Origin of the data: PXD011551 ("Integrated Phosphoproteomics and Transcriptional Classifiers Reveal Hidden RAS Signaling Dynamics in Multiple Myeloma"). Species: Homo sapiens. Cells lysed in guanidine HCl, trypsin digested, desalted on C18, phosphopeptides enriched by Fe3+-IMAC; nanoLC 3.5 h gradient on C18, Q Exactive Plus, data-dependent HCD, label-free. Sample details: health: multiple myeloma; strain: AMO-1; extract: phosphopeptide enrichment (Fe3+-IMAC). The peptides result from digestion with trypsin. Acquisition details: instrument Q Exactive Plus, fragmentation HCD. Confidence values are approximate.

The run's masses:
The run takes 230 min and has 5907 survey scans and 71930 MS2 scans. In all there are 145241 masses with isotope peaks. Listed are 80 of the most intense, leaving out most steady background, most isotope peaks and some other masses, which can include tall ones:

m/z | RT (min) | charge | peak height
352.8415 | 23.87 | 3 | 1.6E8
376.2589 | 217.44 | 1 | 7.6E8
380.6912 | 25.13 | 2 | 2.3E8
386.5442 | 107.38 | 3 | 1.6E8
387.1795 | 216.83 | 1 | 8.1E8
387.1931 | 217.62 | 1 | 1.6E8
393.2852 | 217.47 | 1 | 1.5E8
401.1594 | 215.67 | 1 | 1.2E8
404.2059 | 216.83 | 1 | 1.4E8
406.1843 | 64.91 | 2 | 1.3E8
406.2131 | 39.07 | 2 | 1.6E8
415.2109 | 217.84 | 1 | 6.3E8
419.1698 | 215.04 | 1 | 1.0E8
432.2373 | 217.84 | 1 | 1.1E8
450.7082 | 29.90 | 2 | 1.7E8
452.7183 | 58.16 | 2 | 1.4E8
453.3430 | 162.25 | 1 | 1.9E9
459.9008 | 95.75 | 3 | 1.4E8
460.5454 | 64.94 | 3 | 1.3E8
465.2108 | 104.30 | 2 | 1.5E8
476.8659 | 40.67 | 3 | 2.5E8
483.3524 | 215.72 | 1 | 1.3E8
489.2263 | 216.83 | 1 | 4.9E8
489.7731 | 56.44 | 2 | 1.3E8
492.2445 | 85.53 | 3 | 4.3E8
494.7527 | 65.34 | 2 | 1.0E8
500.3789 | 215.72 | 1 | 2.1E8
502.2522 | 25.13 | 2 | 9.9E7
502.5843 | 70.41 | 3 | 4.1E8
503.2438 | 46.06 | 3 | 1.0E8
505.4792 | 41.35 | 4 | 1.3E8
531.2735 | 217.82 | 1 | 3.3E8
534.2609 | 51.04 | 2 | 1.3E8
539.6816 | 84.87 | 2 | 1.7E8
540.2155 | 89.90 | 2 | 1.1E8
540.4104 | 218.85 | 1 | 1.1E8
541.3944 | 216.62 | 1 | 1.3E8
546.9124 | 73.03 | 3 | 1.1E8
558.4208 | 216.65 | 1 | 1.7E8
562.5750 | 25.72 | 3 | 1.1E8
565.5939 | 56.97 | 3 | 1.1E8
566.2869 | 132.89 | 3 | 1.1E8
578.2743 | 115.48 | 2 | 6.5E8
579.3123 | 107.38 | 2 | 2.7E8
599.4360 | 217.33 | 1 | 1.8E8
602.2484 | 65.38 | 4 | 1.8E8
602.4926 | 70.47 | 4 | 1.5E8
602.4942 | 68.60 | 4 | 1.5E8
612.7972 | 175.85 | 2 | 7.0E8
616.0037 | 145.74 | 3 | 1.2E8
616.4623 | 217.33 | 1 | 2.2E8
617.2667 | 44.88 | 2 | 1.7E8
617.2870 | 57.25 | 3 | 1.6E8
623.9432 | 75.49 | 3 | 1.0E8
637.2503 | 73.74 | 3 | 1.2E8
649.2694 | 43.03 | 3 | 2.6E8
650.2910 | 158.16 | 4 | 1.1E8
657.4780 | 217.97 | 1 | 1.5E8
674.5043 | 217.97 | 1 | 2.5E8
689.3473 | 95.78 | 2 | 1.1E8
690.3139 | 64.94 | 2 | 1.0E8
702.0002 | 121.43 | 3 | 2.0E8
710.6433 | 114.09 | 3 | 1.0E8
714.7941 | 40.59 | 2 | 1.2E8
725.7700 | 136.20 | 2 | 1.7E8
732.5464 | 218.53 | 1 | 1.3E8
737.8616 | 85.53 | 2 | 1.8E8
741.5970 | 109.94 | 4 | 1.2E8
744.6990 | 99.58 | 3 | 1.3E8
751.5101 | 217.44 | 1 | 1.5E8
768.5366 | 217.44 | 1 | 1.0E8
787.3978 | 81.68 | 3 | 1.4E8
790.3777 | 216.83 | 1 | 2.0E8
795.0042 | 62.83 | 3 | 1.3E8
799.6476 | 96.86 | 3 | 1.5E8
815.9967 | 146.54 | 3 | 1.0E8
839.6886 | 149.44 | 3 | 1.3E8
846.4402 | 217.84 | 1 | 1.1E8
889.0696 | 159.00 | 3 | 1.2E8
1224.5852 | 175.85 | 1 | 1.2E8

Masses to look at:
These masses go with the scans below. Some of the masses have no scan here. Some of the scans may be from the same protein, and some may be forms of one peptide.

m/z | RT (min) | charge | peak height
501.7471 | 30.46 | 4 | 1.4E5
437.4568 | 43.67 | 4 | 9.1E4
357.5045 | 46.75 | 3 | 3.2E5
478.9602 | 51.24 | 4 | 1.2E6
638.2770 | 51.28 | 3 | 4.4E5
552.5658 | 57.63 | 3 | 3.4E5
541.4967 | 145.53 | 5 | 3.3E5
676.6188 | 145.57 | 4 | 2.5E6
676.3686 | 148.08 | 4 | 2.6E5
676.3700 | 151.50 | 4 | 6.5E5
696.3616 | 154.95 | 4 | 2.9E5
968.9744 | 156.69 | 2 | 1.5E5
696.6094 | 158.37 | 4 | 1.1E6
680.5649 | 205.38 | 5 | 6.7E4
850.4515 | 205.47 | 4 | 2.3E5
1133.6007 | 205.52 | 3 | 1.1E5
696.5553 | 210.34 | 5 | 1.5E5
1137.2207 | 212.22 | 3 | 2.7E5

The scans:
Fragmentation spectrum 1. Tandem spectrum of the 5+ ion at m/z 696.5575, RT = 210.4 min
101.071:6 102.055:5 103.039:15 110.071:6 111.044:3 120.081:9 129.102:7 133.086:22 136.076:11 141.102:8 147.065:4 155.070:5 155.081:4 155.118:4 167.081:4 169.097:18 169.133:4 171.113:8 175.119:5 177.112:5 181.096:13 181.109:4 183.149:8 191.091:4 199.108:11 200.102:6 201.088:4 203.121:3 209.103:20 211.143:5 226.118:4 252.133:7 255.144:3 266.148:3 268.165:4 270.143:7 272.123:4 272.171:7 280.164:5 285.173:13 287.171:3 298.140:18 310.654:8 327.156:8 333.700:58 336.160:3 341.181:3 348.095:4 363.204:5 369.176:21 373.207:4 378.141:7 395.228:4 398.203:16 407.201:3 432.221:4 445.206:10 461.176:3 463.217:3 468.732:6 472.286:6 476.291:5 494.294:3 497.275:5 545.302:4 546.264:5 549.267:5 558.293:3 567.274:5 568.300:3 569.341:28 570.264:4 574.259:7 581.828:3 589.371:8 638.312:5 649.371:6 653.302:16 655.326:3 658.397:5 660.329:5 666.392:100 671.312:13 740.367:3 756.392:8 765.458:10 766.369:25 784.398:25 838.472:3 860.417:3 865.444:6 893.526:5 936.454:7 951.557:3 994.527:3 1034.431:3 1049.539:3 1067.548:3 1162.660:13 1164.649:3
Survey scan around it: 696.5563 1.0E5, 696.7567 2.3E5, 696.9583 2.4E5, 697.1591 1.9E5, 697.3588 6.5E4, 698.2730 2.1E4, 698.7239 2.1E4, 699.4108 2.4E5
Assignments:
  175.119 y1
  272.171 y2
  472.286 y4
  569.341 y5
  285.173 y5²⁺
  666.392 y6
  333.700 y6²⁺
  765.458 y7
  893.526 y8
  1162.660 y11
  581.828 y11²⁺
  209.103 b2
  407.201 b4
  570.264 b5
  671.312 b6
  336.160 b6²⁺
  784.398 b7
  994.527 b9
  255.144 y2-NH3
  649.371 y6-NH3
  191.091 b2-H2O
  653.302 b6-H2O
  327.156 b6-H2O²⁺
  432.221 b8-H2O²⁺
  181.109 a2
  141.102 internal-AP-CO
  169.097 internal-AP
  171.113 internal-PT-CO
  181.096 internal-PT-H2O
  183.149 internal-IP-CO
  199.108 internal-PT
  200.102 internal-AQ
  201.088 internal-AE
  211.143 internal-IP
  252.133 internal-APT-H2O
  270.143 internal-APT
  272.123 internal-AEA
  298.140 internal-PAE
  341.181 internal-APTA
  369.176 internal-PAEA
  378.141 internal-PLS(ph)
  395.228 internal-PPSL
  398.203 internal-PTAQ
  463.217 internal-PTYT
  567.274 internal-PAEAPT
  574.259 internal-PLS(ph)PV
  101.071 imm Q
  102.055 imm E
  110.071 imm H
  136.076 imm Y
Suggested sequence: HAPTYTIPLS(ph)PVLS(ph)PTLPAEAPTAQVPPSLPR - leaning; HAPTYTIPLS(ph)PVLSPT(ph)LPAEAPTAQVPPSLPR - doubtful
Protein: mRNA-decapping enzyme 1A (DCP1A, Q9NPI6)

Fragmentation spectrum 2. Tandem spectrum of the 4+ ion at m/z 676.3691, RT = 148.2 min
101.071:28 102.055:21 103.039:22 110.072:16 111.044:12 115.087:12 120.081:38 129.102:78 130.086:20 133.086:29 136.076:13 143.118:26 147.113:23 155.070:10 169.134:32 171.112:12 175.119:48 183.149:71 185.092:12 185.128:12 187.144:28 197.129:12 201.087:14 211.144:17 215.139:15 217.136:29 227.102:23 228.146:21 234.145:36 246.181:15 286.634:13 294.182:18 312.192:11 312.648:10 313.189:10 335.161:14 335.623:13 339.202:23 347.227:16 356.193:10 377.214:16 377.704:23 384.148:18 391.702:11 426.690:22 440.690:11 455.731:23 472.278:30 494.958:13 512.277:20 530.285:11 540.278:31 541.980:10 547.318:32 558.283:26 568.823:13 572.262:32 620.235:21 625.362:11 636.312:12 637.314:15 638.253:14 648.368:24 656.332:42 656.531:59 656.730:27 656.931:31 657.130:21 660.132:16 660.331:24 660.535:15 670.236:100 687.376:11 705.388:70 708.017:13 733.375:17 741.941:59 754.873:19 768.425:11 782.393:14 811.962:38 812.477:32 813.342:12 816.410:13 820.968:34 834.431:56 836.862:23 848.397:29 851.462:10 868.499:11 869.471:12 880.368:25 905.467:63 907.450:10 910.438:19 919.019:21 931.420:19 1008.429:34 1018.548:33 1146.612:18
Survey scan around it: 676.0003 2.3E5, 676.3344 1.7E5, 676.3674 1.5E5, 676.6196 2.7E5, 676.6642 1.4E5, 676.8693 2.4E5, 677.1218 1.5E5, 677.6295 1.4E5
Assignments:
  147.113 y1
  234.145 y2
  347.227 y3
  741.941 y13²⁺
  494.958 y13³⁺
  558.283 b6
  768.425 b8
  869.471 b9
  129.102 y1-H2O
  130.086 y1-NH3
  811.962 y15-H3PO4²⁺
  868.499 y16-H3PO4²⁺
  919.019 y17-H3PO4²⁺
  356.193 b4-H2O
  540.278 b6-H2O
  851.462 b9-H2O
  782.393 b16-H3PO4²⁺
  101.071 imm Q
  102.055 imm E
Suggested sequence: KASSPSPLTIGT(ph)PESQRKPSIILSK - fairly confident
Protein: mRNA-decapping enzyme 1A (DCP1A, Q9NPI6)

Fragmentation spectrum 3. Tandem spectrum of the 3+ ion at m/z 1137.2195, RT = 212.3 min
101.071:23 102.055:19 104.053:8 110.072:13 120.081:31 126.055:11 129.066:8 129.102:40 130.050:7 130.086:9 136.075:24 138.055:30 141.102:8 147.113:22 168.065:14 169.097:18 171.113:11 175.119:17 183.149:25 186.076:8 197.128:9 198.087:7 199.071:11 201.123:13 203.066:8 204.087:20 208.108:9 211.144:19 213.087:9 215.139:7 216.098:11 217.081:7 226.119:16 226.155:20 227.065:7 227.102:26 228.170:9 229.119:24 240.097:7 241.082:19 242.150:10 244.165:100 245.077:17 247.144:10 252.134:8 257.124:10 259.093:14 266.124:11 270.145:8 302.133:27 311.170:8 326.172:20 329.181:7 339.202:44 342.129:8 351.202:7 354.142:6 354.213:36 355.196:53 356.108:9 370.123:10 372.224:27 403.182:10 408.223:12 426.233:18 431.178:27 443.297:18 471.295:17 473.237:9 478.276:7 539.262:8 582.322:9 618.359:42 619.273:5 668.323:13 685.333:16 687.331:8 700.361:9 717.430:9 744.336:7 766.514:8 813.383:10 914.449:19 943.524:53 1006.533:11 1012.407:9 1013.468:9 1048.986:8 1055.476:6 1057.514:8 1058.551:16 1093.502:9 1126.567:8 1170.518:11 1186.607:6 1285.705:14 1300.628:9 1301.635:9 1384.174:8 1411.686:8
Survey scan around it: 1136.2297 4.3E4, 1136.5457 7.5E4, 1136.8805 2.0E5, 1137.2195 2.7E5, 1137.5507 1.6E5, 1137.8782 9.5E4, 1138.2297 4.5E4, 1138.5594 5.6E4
Assignments:
  147.113 y1
  244.165 y2
  372.224 y3
  471.295 y4
  618.359 y5
  717.430 y6
  943.524 y8
  1058.551 y9
  1186.607 y10
  1301.635 y11
  1057.514 y18²⁺
  171.113 b2
  242.150 b3
  329.181 b4
  1012.407 b10
  129.102 y1-H2O
  130.086 y1-NH3
  226.155 y2-H2O
  354.213 y3-H2O
  355.196 y3-NH3
  1411.686 y12-H2O
  311.170 b4-H2O
  582.322 b7-H3PO4
  326.172 internal-PEV
  339.202 internal-PLQ
  342.129 internal-DPE
  426.233 internal-PLQS
  473.237 internal-PEVF
  685.333 internal-PLQSMQ
  700.361 internal-PEVFVQ
  101.071 imm Q
  102.055 imm E
  104.053 imm M
  120.081 imm F
Suggested sequence: VAASAS(ph)LSNMVLAPLQSMQQN(deam)QDPEVFVQPK with an M+1 precursor - leaning; VAASAS(ph)LSNMVLAPLQSMQQNQDPEVFVQPK with an M+2 precursor - doubtful
Protein: mRNA-decapping enzyme 1A (DCP1A, Q9NPI6), if the peptide is right

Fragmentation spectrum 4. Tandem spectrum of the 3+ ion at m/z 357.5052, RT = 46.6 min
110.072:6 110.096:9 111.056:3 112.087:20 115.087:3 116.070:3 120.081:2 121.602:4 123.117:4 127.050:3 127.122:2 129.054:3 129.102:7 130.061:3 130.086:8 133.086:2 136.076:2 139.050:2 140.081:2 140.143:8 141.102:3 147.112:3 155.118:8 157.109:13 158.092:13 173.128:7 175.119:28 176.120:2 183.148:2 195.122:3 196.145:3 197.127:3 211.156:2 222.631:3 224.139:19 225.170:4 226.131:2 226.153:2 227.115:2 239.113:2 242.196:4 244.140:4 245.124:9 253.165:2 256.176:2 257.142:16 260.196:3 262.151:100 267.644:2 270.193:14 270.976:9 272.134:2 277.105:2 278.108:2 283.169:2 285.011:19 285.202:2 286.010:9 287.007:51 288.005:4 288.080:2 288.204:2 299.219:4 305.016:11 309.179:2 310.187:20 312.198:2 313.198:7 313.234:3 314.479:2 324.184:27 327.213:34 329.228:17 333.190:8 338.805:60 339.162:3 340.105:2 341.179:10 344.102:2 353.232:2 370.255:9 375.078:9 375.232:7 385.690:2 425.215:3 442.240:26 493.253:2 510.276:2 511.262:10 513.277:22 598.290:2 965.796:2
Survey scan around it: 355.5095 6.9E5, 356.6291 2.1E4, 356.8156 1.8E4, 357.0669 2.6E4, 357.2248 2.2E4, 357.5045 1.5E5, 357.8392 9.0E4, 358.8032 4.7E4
Assignments:
  175.119 y1
  262.151 y2
  375.232 y3
  270.193 b2
  327.213 b3
  442.240 b4
  157.109 y1-H2O
  158.092 y1-NH3
  244.140 y2-H2O
  245.124 y2-NH3
  222.631 y4-H3PO4²⁺
  253.165 b2-NH3
  310.187 b3-NH3
  425.215 b4-NH3
  511.262 b5-H2O
  598.290 b6-H3PO4
  242.196 a2
  299.219 a3
  112.087 imm R-NH3
  176.120 y1+i
Suggested sequence: RLGDSS(ph)LSR - leaning; RLGDS(ph)SLSR - doubtful
Protein: Eukaryotic translation initiation factor 3 subunit A (EIF3A, Q14152)

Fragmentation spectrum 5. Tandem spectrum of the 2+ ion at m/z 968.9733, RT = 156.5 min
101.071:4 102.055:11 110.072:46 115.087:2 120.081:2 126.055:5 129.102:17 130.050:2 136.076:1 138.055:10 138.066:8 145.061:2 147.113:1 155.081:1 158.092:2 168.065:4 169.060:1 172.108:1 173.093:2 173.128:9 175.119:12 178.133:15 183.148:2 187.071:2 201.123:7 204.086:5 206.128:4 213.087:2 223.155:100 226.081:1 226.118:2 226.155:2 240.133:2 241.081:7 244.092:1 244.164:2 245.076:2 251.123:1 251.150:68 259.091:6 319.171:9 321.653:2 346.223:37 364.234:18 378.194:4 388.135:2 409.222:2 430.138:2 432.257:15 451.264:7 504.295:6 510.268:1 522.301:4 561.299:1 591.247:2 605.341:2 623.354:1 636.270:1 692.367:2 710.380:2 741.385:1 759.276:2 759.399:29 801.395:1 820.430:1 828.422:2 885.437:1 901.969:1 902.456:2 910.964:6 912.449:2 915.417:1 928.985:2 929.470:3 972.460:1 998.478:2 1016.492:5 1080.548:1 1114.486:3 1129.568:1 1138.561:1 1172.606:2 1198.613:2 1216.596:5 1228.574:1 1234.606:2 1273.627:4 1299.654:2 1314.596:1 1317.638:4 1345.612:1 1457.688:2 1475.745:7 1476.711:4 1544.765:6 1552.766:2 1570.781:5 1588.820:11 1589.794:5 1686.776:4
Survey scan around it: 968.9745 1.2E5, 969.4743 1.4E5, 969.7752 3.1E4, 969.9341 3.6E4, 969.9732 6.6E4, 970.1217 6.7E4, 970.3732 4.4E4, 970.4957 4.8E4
Assignments:
  175.119 y1
  319.171 y3
  432.257 y4
  561.299 y5
  759.399 y7
  1114.486 y10
  1314.596 y12
  1686.776 y16
  251.150 b2
  364.234 b3
  451.264 b4
  522.301 b5
  623.354 b6
  710.380 b7
  158.092 y1-NH3
  741.385 y7-H2O
  828.422 y8-H3PO4
  929.470 y9-H3PO4
  1016.492 y10-H3PO4
  1129.568 y11-H3PO4
  1216.596 y12-H3PO4
  1475.745 y15-H3PO4
  1588.820 y16-H3PO4
  346.223 b3-H2O
  504.295 b5-H2O
  605.341 b6-H2O
  692.367 b7-H2O
  1080.548 b11-H3PO4
  223.155 a2
  145.061 internal-GS
  155.081 internal-AT-H2O
  173.093 internal-AT
  173.128 internal-IS-CO
  201.123 internal-IS
  102.055 imm E
  110.072 imm H
Suggested sequence: HIISATSLSTS(ph)PTELGSR - leaning; HIISATSLS(ph)TSPTELGSR - doubtful; HIISATSLST(ph)SPTELGSR - doubtful
Protein: Protein PRRC2B (PRRC2B, Q5JSZ5)

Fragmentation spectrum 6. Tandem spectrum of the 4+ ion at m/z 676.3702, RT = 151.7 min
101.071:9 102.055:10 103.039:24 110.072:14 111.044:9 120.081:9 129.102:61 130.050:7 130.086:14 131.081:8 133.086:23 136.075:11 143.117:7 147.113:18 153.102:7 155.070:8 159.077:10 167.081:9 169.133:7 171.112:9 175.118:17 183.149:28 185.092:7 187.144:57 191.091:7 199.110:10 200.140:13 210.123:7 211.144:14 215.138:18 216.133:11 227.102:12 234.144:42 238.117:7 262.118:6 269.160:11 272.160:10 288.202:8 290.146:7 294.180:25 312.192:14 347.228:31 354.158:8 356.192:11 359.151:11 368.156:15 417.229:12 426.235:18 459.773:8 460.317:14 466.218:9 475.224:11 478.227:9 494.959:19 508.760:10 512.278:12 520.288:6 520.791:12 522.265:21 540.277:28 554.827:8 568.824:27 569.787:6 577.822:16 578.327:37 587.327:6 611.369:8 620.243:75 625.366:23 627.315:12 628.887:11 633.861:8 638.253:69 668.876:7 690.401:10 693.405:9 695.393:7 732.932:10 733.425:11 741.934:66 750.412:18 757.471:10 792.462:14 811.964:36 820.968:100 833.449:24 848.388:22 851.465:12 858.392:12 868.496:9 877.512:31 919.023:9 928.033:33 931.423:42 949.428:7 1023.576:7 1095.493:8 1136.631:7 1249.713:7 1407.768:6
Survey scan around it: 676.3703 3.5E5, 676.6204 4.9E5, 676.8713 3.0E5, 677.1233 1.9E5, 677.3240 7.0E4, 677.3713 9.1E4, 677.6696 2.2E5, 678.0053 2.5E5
Same precursor as scan 2, but 3 min later. A modification may sit on another residue here, which would move the fragments between the two sites. Shared peaks include that scan's y1, y2, y3, y13²⁺ and y13³⁺.
Assignments:
  147.113 y1
  234.144 y2
  347.228 y3
  460.317 y4
  628.887 y11²⁺
  693.405 y12²⁺
  741.934 y13²⁺
  494.959 y13³⁺
  792.462 y14²⁺
  820.968 y15²⁺
  877.512 y16²⁺
  928.033 y17²⁺
  200.140 b2
  638.253 b6
  368.156 b7²⁺
  848.388 b8
  949.428 b9
  475.224 b9²⁺
  129.102 y1-H2O
  130.086 y1-NH3
  216.133 y2-H2O
  732.932 y13-H2O²⁺
  733.425 y13-NH3²⁺
  811.964 y15-H2O²⁺
  868.496 y16-H2O²⁺
  919.023 y17-H2O²⁺
  269.160 b3-H2O
  356.192 b4-H3PO4
  540.277 b6-H3PO4
  620.243 b6-H2O
  359.151 b7-H2O²⁺
  750.412 b8-H3PO4
  851.465 b9-H3PO4
  931.423 b9-H2O
  426.235 b9-H3PO4²⁺
  466.218 b9-H2O²⁺
  131.081 internal-AS-CO
  143.117 internal-IG-CO
  159.077 internal-AS
  167.081 internal-PS-H2O
  171.112 internal-IG
  183.149 internal-PL-CO
  185.092 internal-PS
  187.144 internal-LT-CO
  211.144 internal-PL
  215.138 internal-LT
  227.102 internal-PE
  272.160 internal-TIG
  294.180 internal-PLT-H2O
  312.192 internal-PLT
  101.071 imm Q
  102.055 imm E
Suggested sequence: KASS(ph)PSPLTIGTPESQRKPSIILSK - tentative; KAS(ph)SPSPLTIGTPESQRKPSIILSK - doubtful; KASSPS(ph)PLTIGTPESQRKPSIILSK - doubtful
Protein: mRNA-decapping enzyme 1A (DCP1A, Q9NPI6)

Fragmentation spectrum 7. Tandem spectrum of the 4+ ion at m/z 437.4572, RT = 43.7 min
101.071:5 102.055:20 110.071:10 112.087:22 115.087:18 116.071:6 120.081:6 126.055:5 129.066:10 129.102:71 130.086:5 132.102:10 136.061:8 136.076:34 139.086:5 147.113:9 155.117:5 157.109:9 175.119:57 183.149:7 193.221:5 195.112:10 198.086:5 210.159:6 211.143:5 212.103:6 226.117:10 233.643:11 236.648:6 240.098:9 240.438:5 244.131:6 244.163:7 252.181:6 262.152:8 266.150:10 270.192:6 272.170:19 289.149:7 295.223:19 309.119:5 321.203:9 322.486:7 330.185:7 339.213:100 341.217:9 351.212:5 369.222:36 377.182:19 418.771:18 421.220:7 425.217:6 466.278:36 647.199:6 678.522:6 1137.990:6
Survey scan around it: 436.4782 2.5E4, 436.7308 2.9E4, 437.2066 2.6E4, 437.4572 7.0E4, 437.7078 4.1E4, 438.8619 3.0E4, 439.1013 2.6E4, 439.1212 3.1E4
Assignments:
  175.119 y1
  272.170 y2
  369.222 y3
  466.278 y4
  233.643 y4²⁺
  157.109 y1-H2O
  351.212 y3-H2O
  240.098 b2-NH3
  101.071 a1
  102.055 imm E
  112.087 imm R-NH3
Suggested sequence: QQS(ph)IEDKEDKPPPR - fairly confident
Protein: Protein PRRC2B (PRRC2B, Q5JSZ5)

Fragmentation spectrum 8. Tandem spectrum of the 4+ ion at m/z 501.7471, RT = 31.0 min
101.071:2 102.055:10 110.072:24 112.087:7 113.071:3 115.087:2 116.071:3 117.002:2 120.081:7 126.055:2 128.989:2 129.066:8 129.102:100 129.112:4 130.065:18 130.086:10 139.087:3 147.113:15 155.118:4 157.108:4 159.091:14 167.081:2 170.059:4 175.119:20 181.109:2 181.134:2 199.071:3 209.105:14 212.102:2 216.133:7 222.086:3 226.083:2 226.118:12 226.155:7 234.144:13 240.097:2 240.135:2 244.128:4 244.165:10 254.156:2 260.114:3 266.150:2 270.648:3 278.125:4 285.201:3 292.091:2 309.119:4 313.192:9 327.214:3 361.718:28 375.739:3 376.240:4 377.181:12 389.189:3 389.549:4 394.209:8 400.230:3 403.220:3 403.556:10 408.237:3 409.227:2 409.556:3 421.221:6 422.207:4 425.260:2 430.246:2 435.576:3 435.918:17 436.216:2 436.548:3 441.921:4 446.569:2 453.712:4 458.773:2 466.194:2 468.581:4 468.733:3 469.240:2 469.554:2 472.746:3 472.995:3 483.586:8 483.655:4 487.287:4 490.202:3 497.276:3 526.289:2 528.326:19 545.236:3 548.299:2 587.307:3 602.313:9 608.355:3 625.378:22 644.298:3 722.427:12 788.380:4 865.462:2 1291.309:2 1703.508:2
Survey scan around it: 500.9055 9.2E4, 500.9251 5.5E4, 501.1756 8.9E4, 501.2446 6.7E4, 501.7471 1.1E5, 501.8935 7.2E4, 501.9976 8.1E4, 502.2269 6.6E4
Assignments:
  147.113 y1
  528.326 y4
  625.378 y5
  313.192 y5²⁺
  722.427 y6
  361.718 y6²⁺
  408.237 y10³⁺
  129.102 y1-H2O
  130.086 y1-NH3
  608.355 y5-NH3
  240.097 b2-NH3
  101.071 a1
  102.055 imm E
  112.087 imm R-NH3
  129.112 imm R
Suggested sequence: QQS(ph)IEDKEDKPPPRQK with an M+1 precursor - fairly confident
Protein: Protein PRRC2B (PRRC2B, Q5JSZ5)

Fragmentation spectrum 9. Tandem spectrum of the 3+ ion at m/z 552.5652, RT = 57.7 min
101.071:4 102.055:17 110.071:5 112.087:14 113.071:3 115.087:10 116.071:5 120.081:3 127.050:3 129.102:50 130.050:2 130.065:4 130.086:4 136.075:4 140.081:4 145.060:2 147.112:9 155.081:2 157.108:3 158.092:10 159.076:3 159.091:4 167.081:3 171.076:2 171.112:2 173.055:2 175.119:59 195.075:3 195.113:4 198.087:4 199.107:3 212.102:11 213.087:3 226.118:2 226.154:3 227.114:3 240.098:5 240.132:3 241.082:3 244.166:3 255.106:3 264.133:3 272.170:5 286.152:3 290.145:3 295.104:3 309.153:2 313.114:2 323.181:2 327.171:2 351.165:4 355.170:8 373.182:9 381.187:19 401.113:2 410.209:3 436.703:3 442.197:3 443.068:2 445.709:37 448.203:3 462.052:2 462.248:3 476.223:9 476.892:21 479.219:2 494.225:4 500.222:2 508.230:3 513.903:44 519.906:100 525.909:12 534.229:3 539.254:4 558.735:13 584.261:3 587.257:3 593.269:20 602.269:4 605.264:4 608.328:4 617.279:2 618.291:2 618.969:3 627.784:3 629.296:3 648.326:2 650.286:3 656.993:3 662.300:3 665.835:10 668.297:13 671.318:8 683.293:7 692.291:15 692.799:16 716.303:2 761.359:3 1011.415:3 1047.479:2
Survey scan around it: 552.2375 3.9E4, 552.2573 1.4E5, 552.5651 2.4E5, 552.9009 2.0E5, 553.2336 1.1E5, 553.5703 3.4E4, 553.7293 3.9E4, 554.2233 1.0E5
Assignments:
  175.119 y1
  290.145 y2
  476.223 y3
  605.264 y4
  761.359 y5
  381.187 y5²⁺
  445.709 y6²⁺
  373.182 b3
  157.108 y1-H2O
  158.092 y1-NH3
  587.257 y4-H2O
  436.703 y6-H2O²⁺
  593.269 y9-H3PO4²⁺
  671.318 y10-H3PO4²⁺
  355.170 b3-H2O
  539.254 b5-H3PO4
  668.297 b6-H3PO4
  692.291 b11-H3PO4²⁺
  102.055 a1
  519.906 p-H3PO4³⁺
  286.152 internal-ER
  112.087 imm R-NH3
  159.091 imm W
  692.799 b11-H3PO4²⁺+i
Suggested sequence: ESRPS(ph)EEREWDR - confident
Protein: Eukaryotic translation initiation factor 3 subunit A (EIF3A, Q14152)

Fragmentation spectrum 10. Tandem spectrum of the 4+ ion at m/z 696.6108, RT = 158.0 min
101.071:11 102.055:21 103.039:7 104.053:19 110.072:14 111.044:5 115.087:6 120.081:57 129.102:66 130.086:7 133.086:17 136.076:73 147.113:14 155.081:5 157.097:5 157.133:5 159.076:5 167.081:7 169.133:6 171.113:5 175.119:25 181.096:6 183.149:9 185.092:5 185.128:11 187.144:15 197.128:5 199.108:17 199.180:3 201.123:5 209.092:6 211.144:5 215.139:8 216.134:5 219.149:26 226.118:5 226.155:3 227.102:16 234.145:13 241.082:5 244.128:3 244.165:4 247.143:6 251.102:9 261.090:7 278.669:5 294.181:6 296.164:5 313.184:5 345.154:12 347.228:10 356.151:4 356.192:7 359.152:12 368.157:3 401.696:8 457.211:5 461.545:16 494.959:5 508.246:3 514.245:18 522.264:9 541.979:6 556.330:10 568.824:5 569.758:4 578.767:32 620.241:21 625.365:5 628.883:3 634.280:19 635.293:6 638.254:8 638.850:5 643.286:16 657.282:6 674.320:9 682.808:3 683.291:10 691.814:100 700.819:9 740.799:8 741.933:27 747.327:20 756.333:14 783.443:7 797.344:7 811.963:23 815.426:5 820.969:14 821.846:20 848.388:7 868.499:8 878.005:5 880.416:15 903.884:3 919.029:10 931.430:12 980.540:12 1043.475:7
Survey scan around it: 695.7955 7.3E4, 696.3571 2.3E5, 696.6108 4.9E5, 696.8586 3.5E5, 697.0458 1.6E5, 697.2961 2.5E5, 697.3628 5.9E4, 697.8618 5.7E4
Assignments:
  147.113 y1
  234.145 y2
  347.228 y3
  628.883 y11²⁺
  741.933 y13²⁺
  494.959 y13³⁺
  638.254 b6
  368.157 b7²⁺
  848.388 b8
  129.102 y1-H2O
  130.086 y1-NH3
  216.134 y2-H2O
  811.963 y15-H3PO4²⁺
  868.499 y16-H3PO4²⁺
  919.029 y17-H3PO4²⁺
  356.192 b4-H3PO4
  620.241 b6-H2O
  359.152 b7-H2O²⁺
  931.430 b9-H2O
  101.071 imm Q
  102.055 imm E
Suggested sequence: KASS(ph)PSPLTIGT(ph)PESQRKPSIILSK with an M+1 precursor - tentative; KASSPS(ph)PLTIGT(ph)PESQRKPSIILSK with an M+1 precursor - doubtful; KAS(ph)SPSPLTIGT(ph)PESQRKPSIILSK with an M+1 precursor - doubtful
Protein: mRNA-decapping enzyme 1A (DCP1A, Q9NPI6)

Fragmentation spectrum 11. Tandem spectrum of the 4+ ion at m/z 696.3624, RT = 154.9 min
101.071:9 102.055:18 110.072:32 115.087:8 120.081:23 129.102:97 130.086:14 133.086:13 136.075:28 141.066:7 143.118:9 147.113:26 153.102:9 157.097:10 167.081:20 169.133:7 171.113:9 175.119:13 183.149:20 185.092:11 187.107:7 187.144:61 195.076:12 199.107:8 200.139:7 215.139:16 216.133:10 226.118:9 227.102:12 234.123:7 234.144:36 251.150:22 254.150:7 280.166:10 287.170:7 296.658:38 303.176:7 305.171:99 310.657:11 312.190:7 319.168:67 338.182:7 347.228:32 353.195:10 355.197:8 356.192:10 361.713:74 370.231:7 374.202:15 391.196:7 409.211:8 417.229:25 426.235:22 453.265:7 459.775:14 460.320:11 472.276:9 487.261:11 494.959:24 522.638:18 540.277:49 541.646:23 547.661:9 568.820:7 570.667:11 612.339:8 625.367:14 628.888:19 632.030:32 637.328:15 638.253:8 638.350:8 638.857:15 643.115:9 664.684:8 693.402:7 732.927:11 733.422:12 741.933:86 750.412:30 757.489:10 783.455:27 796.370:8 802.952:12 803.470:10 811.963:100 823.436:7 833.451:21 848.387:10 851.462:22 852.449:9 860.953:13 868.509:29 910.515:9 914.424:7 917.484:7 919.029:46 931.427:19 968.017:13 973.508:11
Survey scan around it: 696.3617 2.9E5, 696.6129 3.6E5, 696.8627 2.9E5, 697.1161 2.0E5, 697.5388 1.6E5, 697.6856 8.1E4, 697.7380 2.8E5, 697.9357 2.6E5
Compared with scan 2, this peptide measures about 79.97 Da heavier. The peaks in common include scan 2's y1, y2, y3, y13²⁺ and y13³⁺. Shifted by that mass: that scan's b6 to 638.253, b8 to 848.387.
Assignments:
  147.113 y1
  234.144 y2
  347.228 y3
  628.888 y11²⁺
  693.402 y12²⁺
  741.933 y13²⁺
  494.959 y13³⁺
  860.953 y15²⁺
  917.484 y16²⁺
  968.017 y17²⁺
  200.139 b2
  287.170 b3
  374.202 b4
  638.253 b6
  848.387 b8
  129.102 y1-H2O
  130.086 y1-NH3
  216.133 y2-H2O
  732.927 y13-H2O²⁺
  733.422 y13-NH3²⁺
  783.455 y14-H3PO4²⁺
  823.436 y14-H2O²⁺
  811.963 y15-H3PO4²⁺
  868.509 y16-H3PO4²⁺
  919.029 y17-H3PO4²⁺
  356.192 b4-H2O
  540.277 b6-H3PO4
  637.328 b7-H3PO4
  319.168 b7-H3PO4²⁺
  750.412 b8-H3PO4
  851.462 b9-H3PO4
  931.427 b9-H2O
  426.235 b9-H3PO4²⁺
  143.118 internal-IG-CO
  157.097 internal-SP-CO
  167.081 internal-SP-H2O
  171.113 internal-IG
  185.092 internal-SP
  187.144 internal-LT-CO
  199.107 internal-PE-CO
  215.139 internal-LT
  227.102 internal-PE
  312.190 internal-PLT
  101.071 imm Q
  102.055 imm E
Suggested sequence: KASSPS(ph)PLTIGT(ph)PESQRKPSIILSK - fairly confident; KASS(ph)PSPLTIGT(ph)PESQRKPSIILSK - doubtful
Protein: mRNA-decapping enzyme 1A (DCP1A, Q9NPI6)

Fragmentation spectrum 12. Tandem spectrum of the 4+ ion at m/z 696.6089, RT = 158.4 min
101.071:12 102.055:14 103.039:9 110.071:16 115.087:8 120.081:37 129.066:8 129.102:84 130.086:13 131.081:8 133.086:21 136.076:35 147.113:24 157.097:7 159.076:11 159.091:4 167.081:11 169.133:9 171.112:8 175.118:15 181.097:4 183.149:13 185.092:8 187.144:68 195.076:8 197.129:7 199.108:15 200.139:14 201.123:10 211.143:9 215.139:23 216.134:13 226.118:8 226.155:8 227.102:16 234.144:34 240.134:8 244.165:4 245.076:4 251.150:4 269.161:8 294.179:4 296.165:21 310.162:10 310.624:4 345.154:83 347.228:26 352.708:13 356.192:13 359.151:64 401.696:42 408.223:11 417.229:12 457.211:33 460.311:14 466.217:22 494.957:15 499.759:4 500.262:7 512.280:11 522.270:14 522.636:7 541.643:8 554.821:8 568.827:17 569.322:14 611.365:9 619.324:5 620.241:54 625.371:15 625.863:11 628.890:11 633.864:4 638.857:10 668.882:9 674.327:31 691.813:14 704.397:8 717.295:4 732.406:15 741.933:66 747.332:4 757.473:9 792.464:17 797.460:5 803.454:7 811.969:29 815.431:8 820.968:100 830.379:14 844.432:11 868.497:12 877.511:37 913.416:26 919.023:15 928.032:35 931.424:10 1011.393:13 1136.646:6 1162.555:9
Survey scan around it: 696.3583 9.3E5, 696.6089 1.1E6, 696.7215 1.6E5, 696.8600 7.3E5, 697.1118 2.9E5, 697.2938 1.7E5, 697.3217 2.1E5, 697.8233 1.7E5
Assignments:
  147.113 y1
  234.144 y2
  347.228 y3
  460.311 y4
  757.473 y7
  628.890 y11²⁺
  741.933 y13²⁺
  494.957 y13³⁺
  792.464 y14²⁺
  820.968 y15²⁺
  877.511 y16²⁺
  928.032 y17²⁺
  200.139 b2
  129.102 y1-H2O
  130.086 y1-NH3
  216.134 y2-H2O
  811.969 y15-H2O²⁺
  868.497 y16-H2O²⁺
  919.023 y17-H2O²⁺
  269.161 b3-H2O
  356.192 b4-H3PO4
  620.241 b6-H3PO4
  310.624 b6-H3PO4²⁺
  717.295 b7-H3PO4
  359.151 b7-H3PO4²⁺
  830.379 b8-H3PO4
  931.424 b9-H3PO4
  1011.393 b9-H2O
  466.217 b9-H3PO4²⁺
  101.071 imm Q
  102.055 imm E
Suggested sequence: KASS(ph)PS(ph)PLTIGTPESQRKPSIILSK with an M+1 precursor - tentative; KAS(ph)SPS(ph)PLTIGTPESQRKPSIILSK with an M+1 precursor - tentative
Protein: mRNA-decapping enzyme 1A (DCP1A, Q9NPI6)

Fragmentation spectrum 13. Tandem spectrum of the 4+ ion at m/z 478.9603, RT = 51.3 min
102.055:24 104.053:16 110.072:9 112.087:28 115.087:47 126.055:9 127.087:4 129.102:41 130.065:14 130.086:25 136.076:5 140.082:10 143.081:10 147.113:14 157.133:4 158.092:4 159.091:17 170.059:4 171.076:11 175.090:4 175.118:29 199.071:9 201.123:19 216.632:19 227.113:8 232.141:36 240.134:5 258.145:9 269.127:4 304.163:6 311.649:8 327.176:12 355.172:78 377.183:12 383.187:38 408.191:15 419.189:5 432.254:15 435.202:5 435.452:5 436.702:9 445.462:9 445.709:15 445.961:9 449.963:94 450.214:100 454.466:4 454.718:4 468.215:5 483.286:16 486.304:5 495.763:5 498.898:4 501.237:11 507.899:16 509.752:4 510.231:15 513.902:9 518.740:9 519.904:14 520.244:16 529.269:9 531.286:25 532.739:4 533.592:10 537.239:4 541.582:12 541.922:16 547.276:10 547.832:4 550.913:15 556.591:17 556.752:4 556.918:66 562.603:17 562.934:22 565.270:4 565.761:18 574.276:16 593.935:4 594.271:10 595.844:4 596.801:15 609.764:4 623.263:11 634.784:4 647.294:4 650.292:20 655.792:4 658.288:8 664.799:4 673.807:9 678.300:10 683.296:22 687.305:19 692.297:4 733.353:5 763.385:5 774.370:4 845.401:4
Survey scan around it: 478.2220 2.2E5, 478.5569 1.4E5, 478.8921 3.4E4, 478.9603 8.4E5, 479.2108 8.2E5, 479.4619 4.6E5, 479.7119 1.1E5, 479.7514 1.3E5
Against scan 9, this peptide measures about 257.14 Da heavier. Moved by the same mass, divided by the ion's charge: scan 9's y1 to 432.254 (y3 here), y2 to 547.276 (y4 here), y3 to 733.353 (y5 here), y5²⁺ to 509.752 (y7²⁺ here), y6²⁺ to 574.276 (y8²⁺ here).
Assignments:
  147.113 y1
  432.254 y3
  216.632 y3²⁺
  547.276 y4
  733.353 y5
  509.752 y7²⁺
  574.276 y8²⁺
  383.187 y8³⁺
  129.102 y1-H2O
  130.086 y1-NH3
  258.145 y2-H2O
  529.269 y4-H2O
  501.237 y7-NH3²⁺
  565.270 y8-H2O²⁺
  565.761 y8-NH3²⁺
  673.807 y10-NH3²⁺
  199.071 b2-H3PO4
  355.172 b3-H3PO4
  634.784 b10-H3PO4²⁺
  692.297 b11-H3PO4²⁺
  102.055 a1
  454.466 p-H3PO4⁴⁺
  112.087 imm R-NH3
  159.091 imm W
  454.718 p-H3PO4⁴⁺+i
Suggested sequence: ES(ph)RPSEEREWDREK - fairly confident; ESRPS(ph)EEREWDREK - doubtful
Protein: Eukaryotic translation initiation factor 3 subunit A (EIF3A, Q14152)

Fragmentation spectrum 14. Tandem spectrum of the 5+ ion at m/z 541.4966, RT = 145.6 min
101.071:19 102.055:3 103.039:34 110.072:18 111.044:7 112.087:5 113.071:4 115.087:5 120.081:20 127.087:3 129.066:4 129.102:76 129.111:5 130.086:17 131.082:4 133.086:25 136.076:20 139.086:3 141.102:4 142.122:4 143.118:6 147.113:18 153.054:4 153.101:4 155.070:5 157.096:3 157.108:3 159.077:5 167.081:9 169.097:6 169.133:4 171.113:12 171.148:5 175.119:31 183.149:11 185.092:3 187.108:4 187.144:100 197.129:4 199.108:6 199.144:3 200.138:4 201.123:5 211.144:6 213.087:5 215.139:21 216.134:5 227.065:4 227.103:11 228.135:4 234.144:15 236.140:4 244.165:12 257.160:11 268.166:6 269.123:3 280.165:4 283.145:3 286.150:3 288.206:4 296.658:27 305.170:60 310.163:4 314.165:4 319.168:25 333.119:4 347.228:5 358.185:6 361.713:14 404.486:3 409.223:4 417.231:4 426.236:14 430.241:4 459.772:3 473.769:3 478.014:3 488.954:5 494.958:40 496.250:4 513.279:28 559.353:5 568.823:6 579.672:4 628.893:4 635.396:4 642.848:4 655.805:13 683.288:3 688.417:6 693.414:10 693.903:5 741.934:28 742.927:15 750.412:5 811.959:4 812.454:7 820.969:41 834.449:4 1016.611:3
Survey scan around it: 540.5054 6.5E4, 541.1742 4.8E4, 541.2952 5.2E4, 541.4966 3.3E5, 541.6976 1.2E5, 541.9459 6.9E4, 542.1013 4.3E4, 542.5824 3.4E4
Assignments:
  147.113 y1
  234.144 y2
  347.228 y3
  628.893 y11²⁺
  693.414 y12²⁺
  741.934 y13²⁺
  494.958 y13³⁺
  820.969 y15²⁺
  200.138 b2
  129.102 y1-H2O
  130.086 y1-NH3
  216.134 y2-H2O
  811.959 y15-H2O²⁺
  812.454 y15-NH3²⁺
  319.168 b7-H3PO4²⁺
  750.412 b8-H3PO4
  426.236 b9-H3PO4²⁺
  101.071 imm Q
  102.055 imm E
  112.087 imm R-NH3
Suggested sequence: KASSPS(ph)PLTIGTPESQRKPSIILSK with an M+1 precursor - tentative; KASS(ph)PSPLTIGTPESQRKPSIILSK with an M+1 precursor - doubtful; KAS(ph)SPSPLTIGTPESQRKPSIILSK with an M+1 precursor - doubtful
Protein: mRNA-decapping enzyme 1A (DCP1A, Q9NPI6)

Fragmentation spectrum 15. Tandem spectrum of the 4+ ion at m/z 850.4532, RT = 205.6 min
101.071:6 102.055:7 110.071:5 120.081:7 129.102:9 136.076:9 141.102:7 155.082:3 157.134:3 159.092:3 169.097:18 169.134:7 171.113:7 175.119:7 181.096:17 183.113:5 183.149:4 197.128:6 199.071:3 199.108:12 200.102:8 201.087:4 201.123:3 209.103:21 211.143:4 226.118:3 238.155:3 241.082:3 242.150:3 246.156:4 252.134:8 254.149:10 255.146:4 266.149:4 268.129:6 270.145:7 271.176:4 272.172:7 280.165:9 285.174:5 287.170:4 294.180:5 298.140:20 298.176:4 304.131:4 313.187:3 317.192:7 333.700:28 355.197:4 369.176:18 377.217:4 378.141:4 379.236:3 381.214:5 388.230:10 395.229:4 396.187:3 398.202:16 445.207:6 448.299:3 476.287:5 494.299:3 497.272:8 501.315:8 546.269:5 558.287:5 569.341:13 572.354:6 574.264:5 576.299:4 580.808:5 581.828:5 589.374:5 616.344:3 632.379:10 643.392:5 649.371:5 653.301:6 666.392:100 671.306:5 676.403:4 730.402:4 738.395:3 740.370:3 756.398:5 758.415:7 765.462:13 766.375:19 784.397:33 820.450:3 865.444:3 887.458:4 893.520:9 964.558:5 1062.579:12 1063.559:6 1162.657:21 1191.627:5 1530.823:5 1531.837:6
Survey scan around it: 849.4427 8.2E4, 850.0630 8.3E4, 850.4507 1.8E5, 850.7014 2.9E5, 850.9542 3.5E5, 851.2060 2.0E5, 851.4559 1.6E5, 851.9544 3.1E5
Assignments:
  175.119 y1
  272.172 y2
  569.341 y5
  285.174 y5²⁺
  666.392 y6
  333.700 y6²⁺
  765.462 y7
  893.520 y8
  964.558 y9
  1162.657 y11
  581.828 y11²⁺
  1530.823 y15
  209.103 b2
  784.397 b7
  255.146 y2-NH3
  649.371 y6-NH3
  1062.579 y21-NH3²⁺
  653.301 b6-H2O
  1063.559 b10-H3PO4
  580.808 b11-H3PO4²⁺
  730.402 b14-H3PO4²⁺
  756.398 a7
  141.102 internal-AP-CO
  169.097 internal-AP
  169.134 internal-PV-CO
  171.113 internal-PT-CO
  181.096 internal-PT-H2O
  183.113 internal-LS-H2O
  183.149 internal-IP-CO
  197.128 internal-PV
  199.108 internal-PT
  200.102 internal-AQ
  201.087 internal-AE
  201.123 internal-LS
  211.143 internal-IP
  252.134 internal-APT-H2O
  270.145 internal-APT
  280.165 internal-LSP-H2O
  294.180 internal-VPP
  298.140 internal-PAE
  298.176 internal-LSP
  369.176 internal-PAEA
  378.141 internal-PLS(ph)
  381.214 internal-VPPS
  395.229 internal-PPSL
  398.202 internal-PTAQ
  494.299 internal-PVLSP
  497.272 internal-PTAQV
  574.264 internal-PLS(ph)PV
  576.299 internal-PTYTI
  101.071 imm Q
  102.055 imm E
  110.071 imm H
  136.076 imm Y
  1531.837 y15+i
Suggested sequence: HAPTYTIPLS(ph)PVLSPTLPAEAPTAQVPPSLPR - fairly confident
Protein: mRNA-decapping enzyme 1A (DCP1A, Q9NPI6)

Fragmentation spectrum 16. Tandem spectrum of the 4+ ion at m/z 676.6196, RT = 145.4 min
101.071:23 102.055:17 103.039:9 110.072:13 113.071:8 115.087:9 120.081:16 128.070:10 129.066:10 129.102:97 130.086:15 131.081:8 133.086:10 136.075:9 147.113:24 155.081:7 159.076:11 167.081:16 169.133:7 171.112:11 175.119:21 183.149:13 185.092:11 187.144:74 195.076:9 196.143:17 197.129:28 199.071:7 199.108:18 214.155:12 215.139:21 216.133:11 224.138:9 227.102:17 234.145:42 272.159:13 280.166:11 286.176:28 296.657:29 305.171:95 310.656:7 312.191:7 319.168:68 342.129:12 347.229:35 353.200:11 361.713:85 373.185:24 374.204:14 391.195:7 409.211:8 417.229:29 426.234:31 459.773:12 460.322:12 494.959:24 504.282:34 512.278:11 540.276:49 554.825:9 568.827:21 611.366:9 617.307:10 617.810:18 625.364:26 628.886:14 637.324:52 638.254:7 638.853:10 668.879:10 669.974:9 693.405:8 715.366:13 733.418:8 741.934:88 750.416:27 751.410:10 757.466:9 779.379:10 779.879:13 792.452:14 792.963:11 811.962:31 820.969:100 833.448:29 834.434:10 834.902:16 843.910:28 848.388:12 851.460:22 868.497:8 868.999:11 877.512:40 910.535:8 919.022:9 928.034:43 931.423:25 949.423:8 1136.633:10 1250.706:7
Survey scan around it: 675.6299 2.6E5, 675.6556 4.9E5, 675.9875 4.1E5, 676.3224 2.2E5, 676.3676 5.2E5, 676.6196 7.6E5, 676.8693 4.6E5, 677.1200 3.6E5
Assignments:
  147.113 y1
  234.145 y2
  347.229 y3
  628.886 y11²⁺
  693.405 y12²⁺
  741.934 y13²⁺
  494.959 y13³⁺
  792.452 y14²⁺
  820.969 y15²⁺
  877.512 y16²⁺
  928.034 y17²⁺
  374.204 b4
  638.254 b6
  848.388 b8
  129.102 y1-H2O
  130.086 y1-NH3
  216.133 y2-H2O
  733.418 y13-NH3²⁺
  811.962 y15-H2O²⁺
  868.497 y16-H2O²⁺
  868.999 y16-NH3²⁺
  919.022 y17-H2O²⁺
  540.276 b6-H3PO4
  637.324 b7-H3PO4
  319.168 b7-H3PO4²⁺
  750.416 b8-H3PO4
  851.460 b9-H3PO4
  931.423 b9-H2O
  426.234 b9-H3PO4²⁺
  131.081 internal-AS-CO
  159.076 internal-AS
  167.081 internal-SP-H2O
  171.112 internal-IG
  185.092 internal-SP
  187.144 internal-LT-CO
  197.129 internal-LT-H2O
  199.108 internal-TP
  215.139 internal-LT
  227.102 internal-PE
  272.159 internal-TIG
  312.191 internal-PLT
  101.071 imm Q
  102.055 imm E
Suggested sequence: KASSPS(ph)PLTIGTPESQRKPSIILSK with an M+1 precursor - fairly confident; KASS(ph)PSPLTIGTPESQRKPSIILSK with an M+1 precursor - doubtful
Protein: mRNA-decapping enzyme 1A (DCP1A, Q9NPI6)

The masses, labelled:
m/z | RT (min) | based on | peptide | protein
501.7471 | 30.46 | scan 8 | QQS(ph)IEDKEDKPPPRQK with an M+1 precursor | PRRC2B
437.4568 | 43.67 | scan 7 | QQS(ph)IEDKEDKPPPR | PRRC2B
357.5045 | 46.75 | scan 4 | RLGDSS(ph)LSR (site uncertain) | EIF3A
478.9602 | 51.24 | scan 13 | ES(ph)RPSEEREWDREK (site uncertain) | EIF3A
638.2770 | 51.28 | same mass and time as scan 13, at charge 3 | ES(ph)RPSEEREWDREK (site uncertain) | EIF3A
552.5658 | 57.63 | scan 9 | ESRPS(ph)EEREWDR | EIF3A
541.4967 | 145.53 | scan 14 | KASSPS(ph)PLTIGTPESQRKPSIILSK with an M+1 precursor (site uncertain) | DCP1A
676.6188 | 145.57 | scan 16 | KASSPS(ph)PLTIGTPESQRKPSIILSK with an M+1 precursor (site uncertain) | DCP1A
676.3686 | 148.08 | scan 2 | KASSPSPLTIGT(ph)PESQRKPSIILSK | DCP1A
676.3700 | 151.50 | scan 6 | KASS(ph)PSPLTIGTPESQRKPSIILSK (site uncertain) | DCP1A
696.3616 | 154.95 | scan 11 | KASSPS(ph)PLTIGT(ph)PESQRKPSIILSK (site uncertain) | DCP1A
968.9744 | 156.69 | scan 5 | HIISATSLSTS(ph)PTELGSR (site uncertain) | PRRC2B
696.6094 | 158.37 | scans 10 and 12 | KASS(ph)PS(ph)PLTIGTPESQRKPSIILSK with an M+1 precursor (site uncertain) | DCP1A
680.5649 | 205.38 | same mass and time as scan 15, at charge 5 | HAPTYTIPLS(ph)PVLSPTLPAEAPTAQVPPSLPR | DCP1A
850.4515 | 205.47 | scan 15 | HAPTYTIPLS(ph)PVLSPTLPAEAPTAQVPPSLPR | DCP1A
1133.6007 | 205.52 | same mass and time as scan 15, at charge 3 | HAPTYTIPLS(ph)PVLSPTLPAEAPTAQVPPSLPR | DCP1A
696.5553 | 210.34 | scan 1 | HAPTYTIPLS(ph)PVLS(ph)PTLPAEAPTAQVPPSLPR (site uncertain) | DCP1A
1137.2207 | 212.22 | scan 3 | VAASAS(ph)LSNMVLAPLQSMQQN(deam)QDPEVFVQPK with an M+1 precursor (uncertain) | DCP1A, if the peptide is right

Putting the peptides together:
- Scans 1, 2, 6, 10, 11, 12, 14, 15 and 16: 2 peptides of mRNA-decapping enzyme 1A (DCP1A, Q9NPI6). These scans cover residues 306-337 and 520-544 of its 582 residues. Scan 3 may belong here too.
- Scans 4, 9 and 13: 3 peptides of Eukaryotic translation initiation factor 3 subunit A (EIF3A, Q14152). These scans cover residues 877-885 and 1194-1207 of its 1382 residues.
- Scans 5, 7 and 8: 3 peptides of Protein PRRC2B (PRRC2B, Q5JSZ5). These scans cover residues 216-233 and 478-493 of its 2229 residues.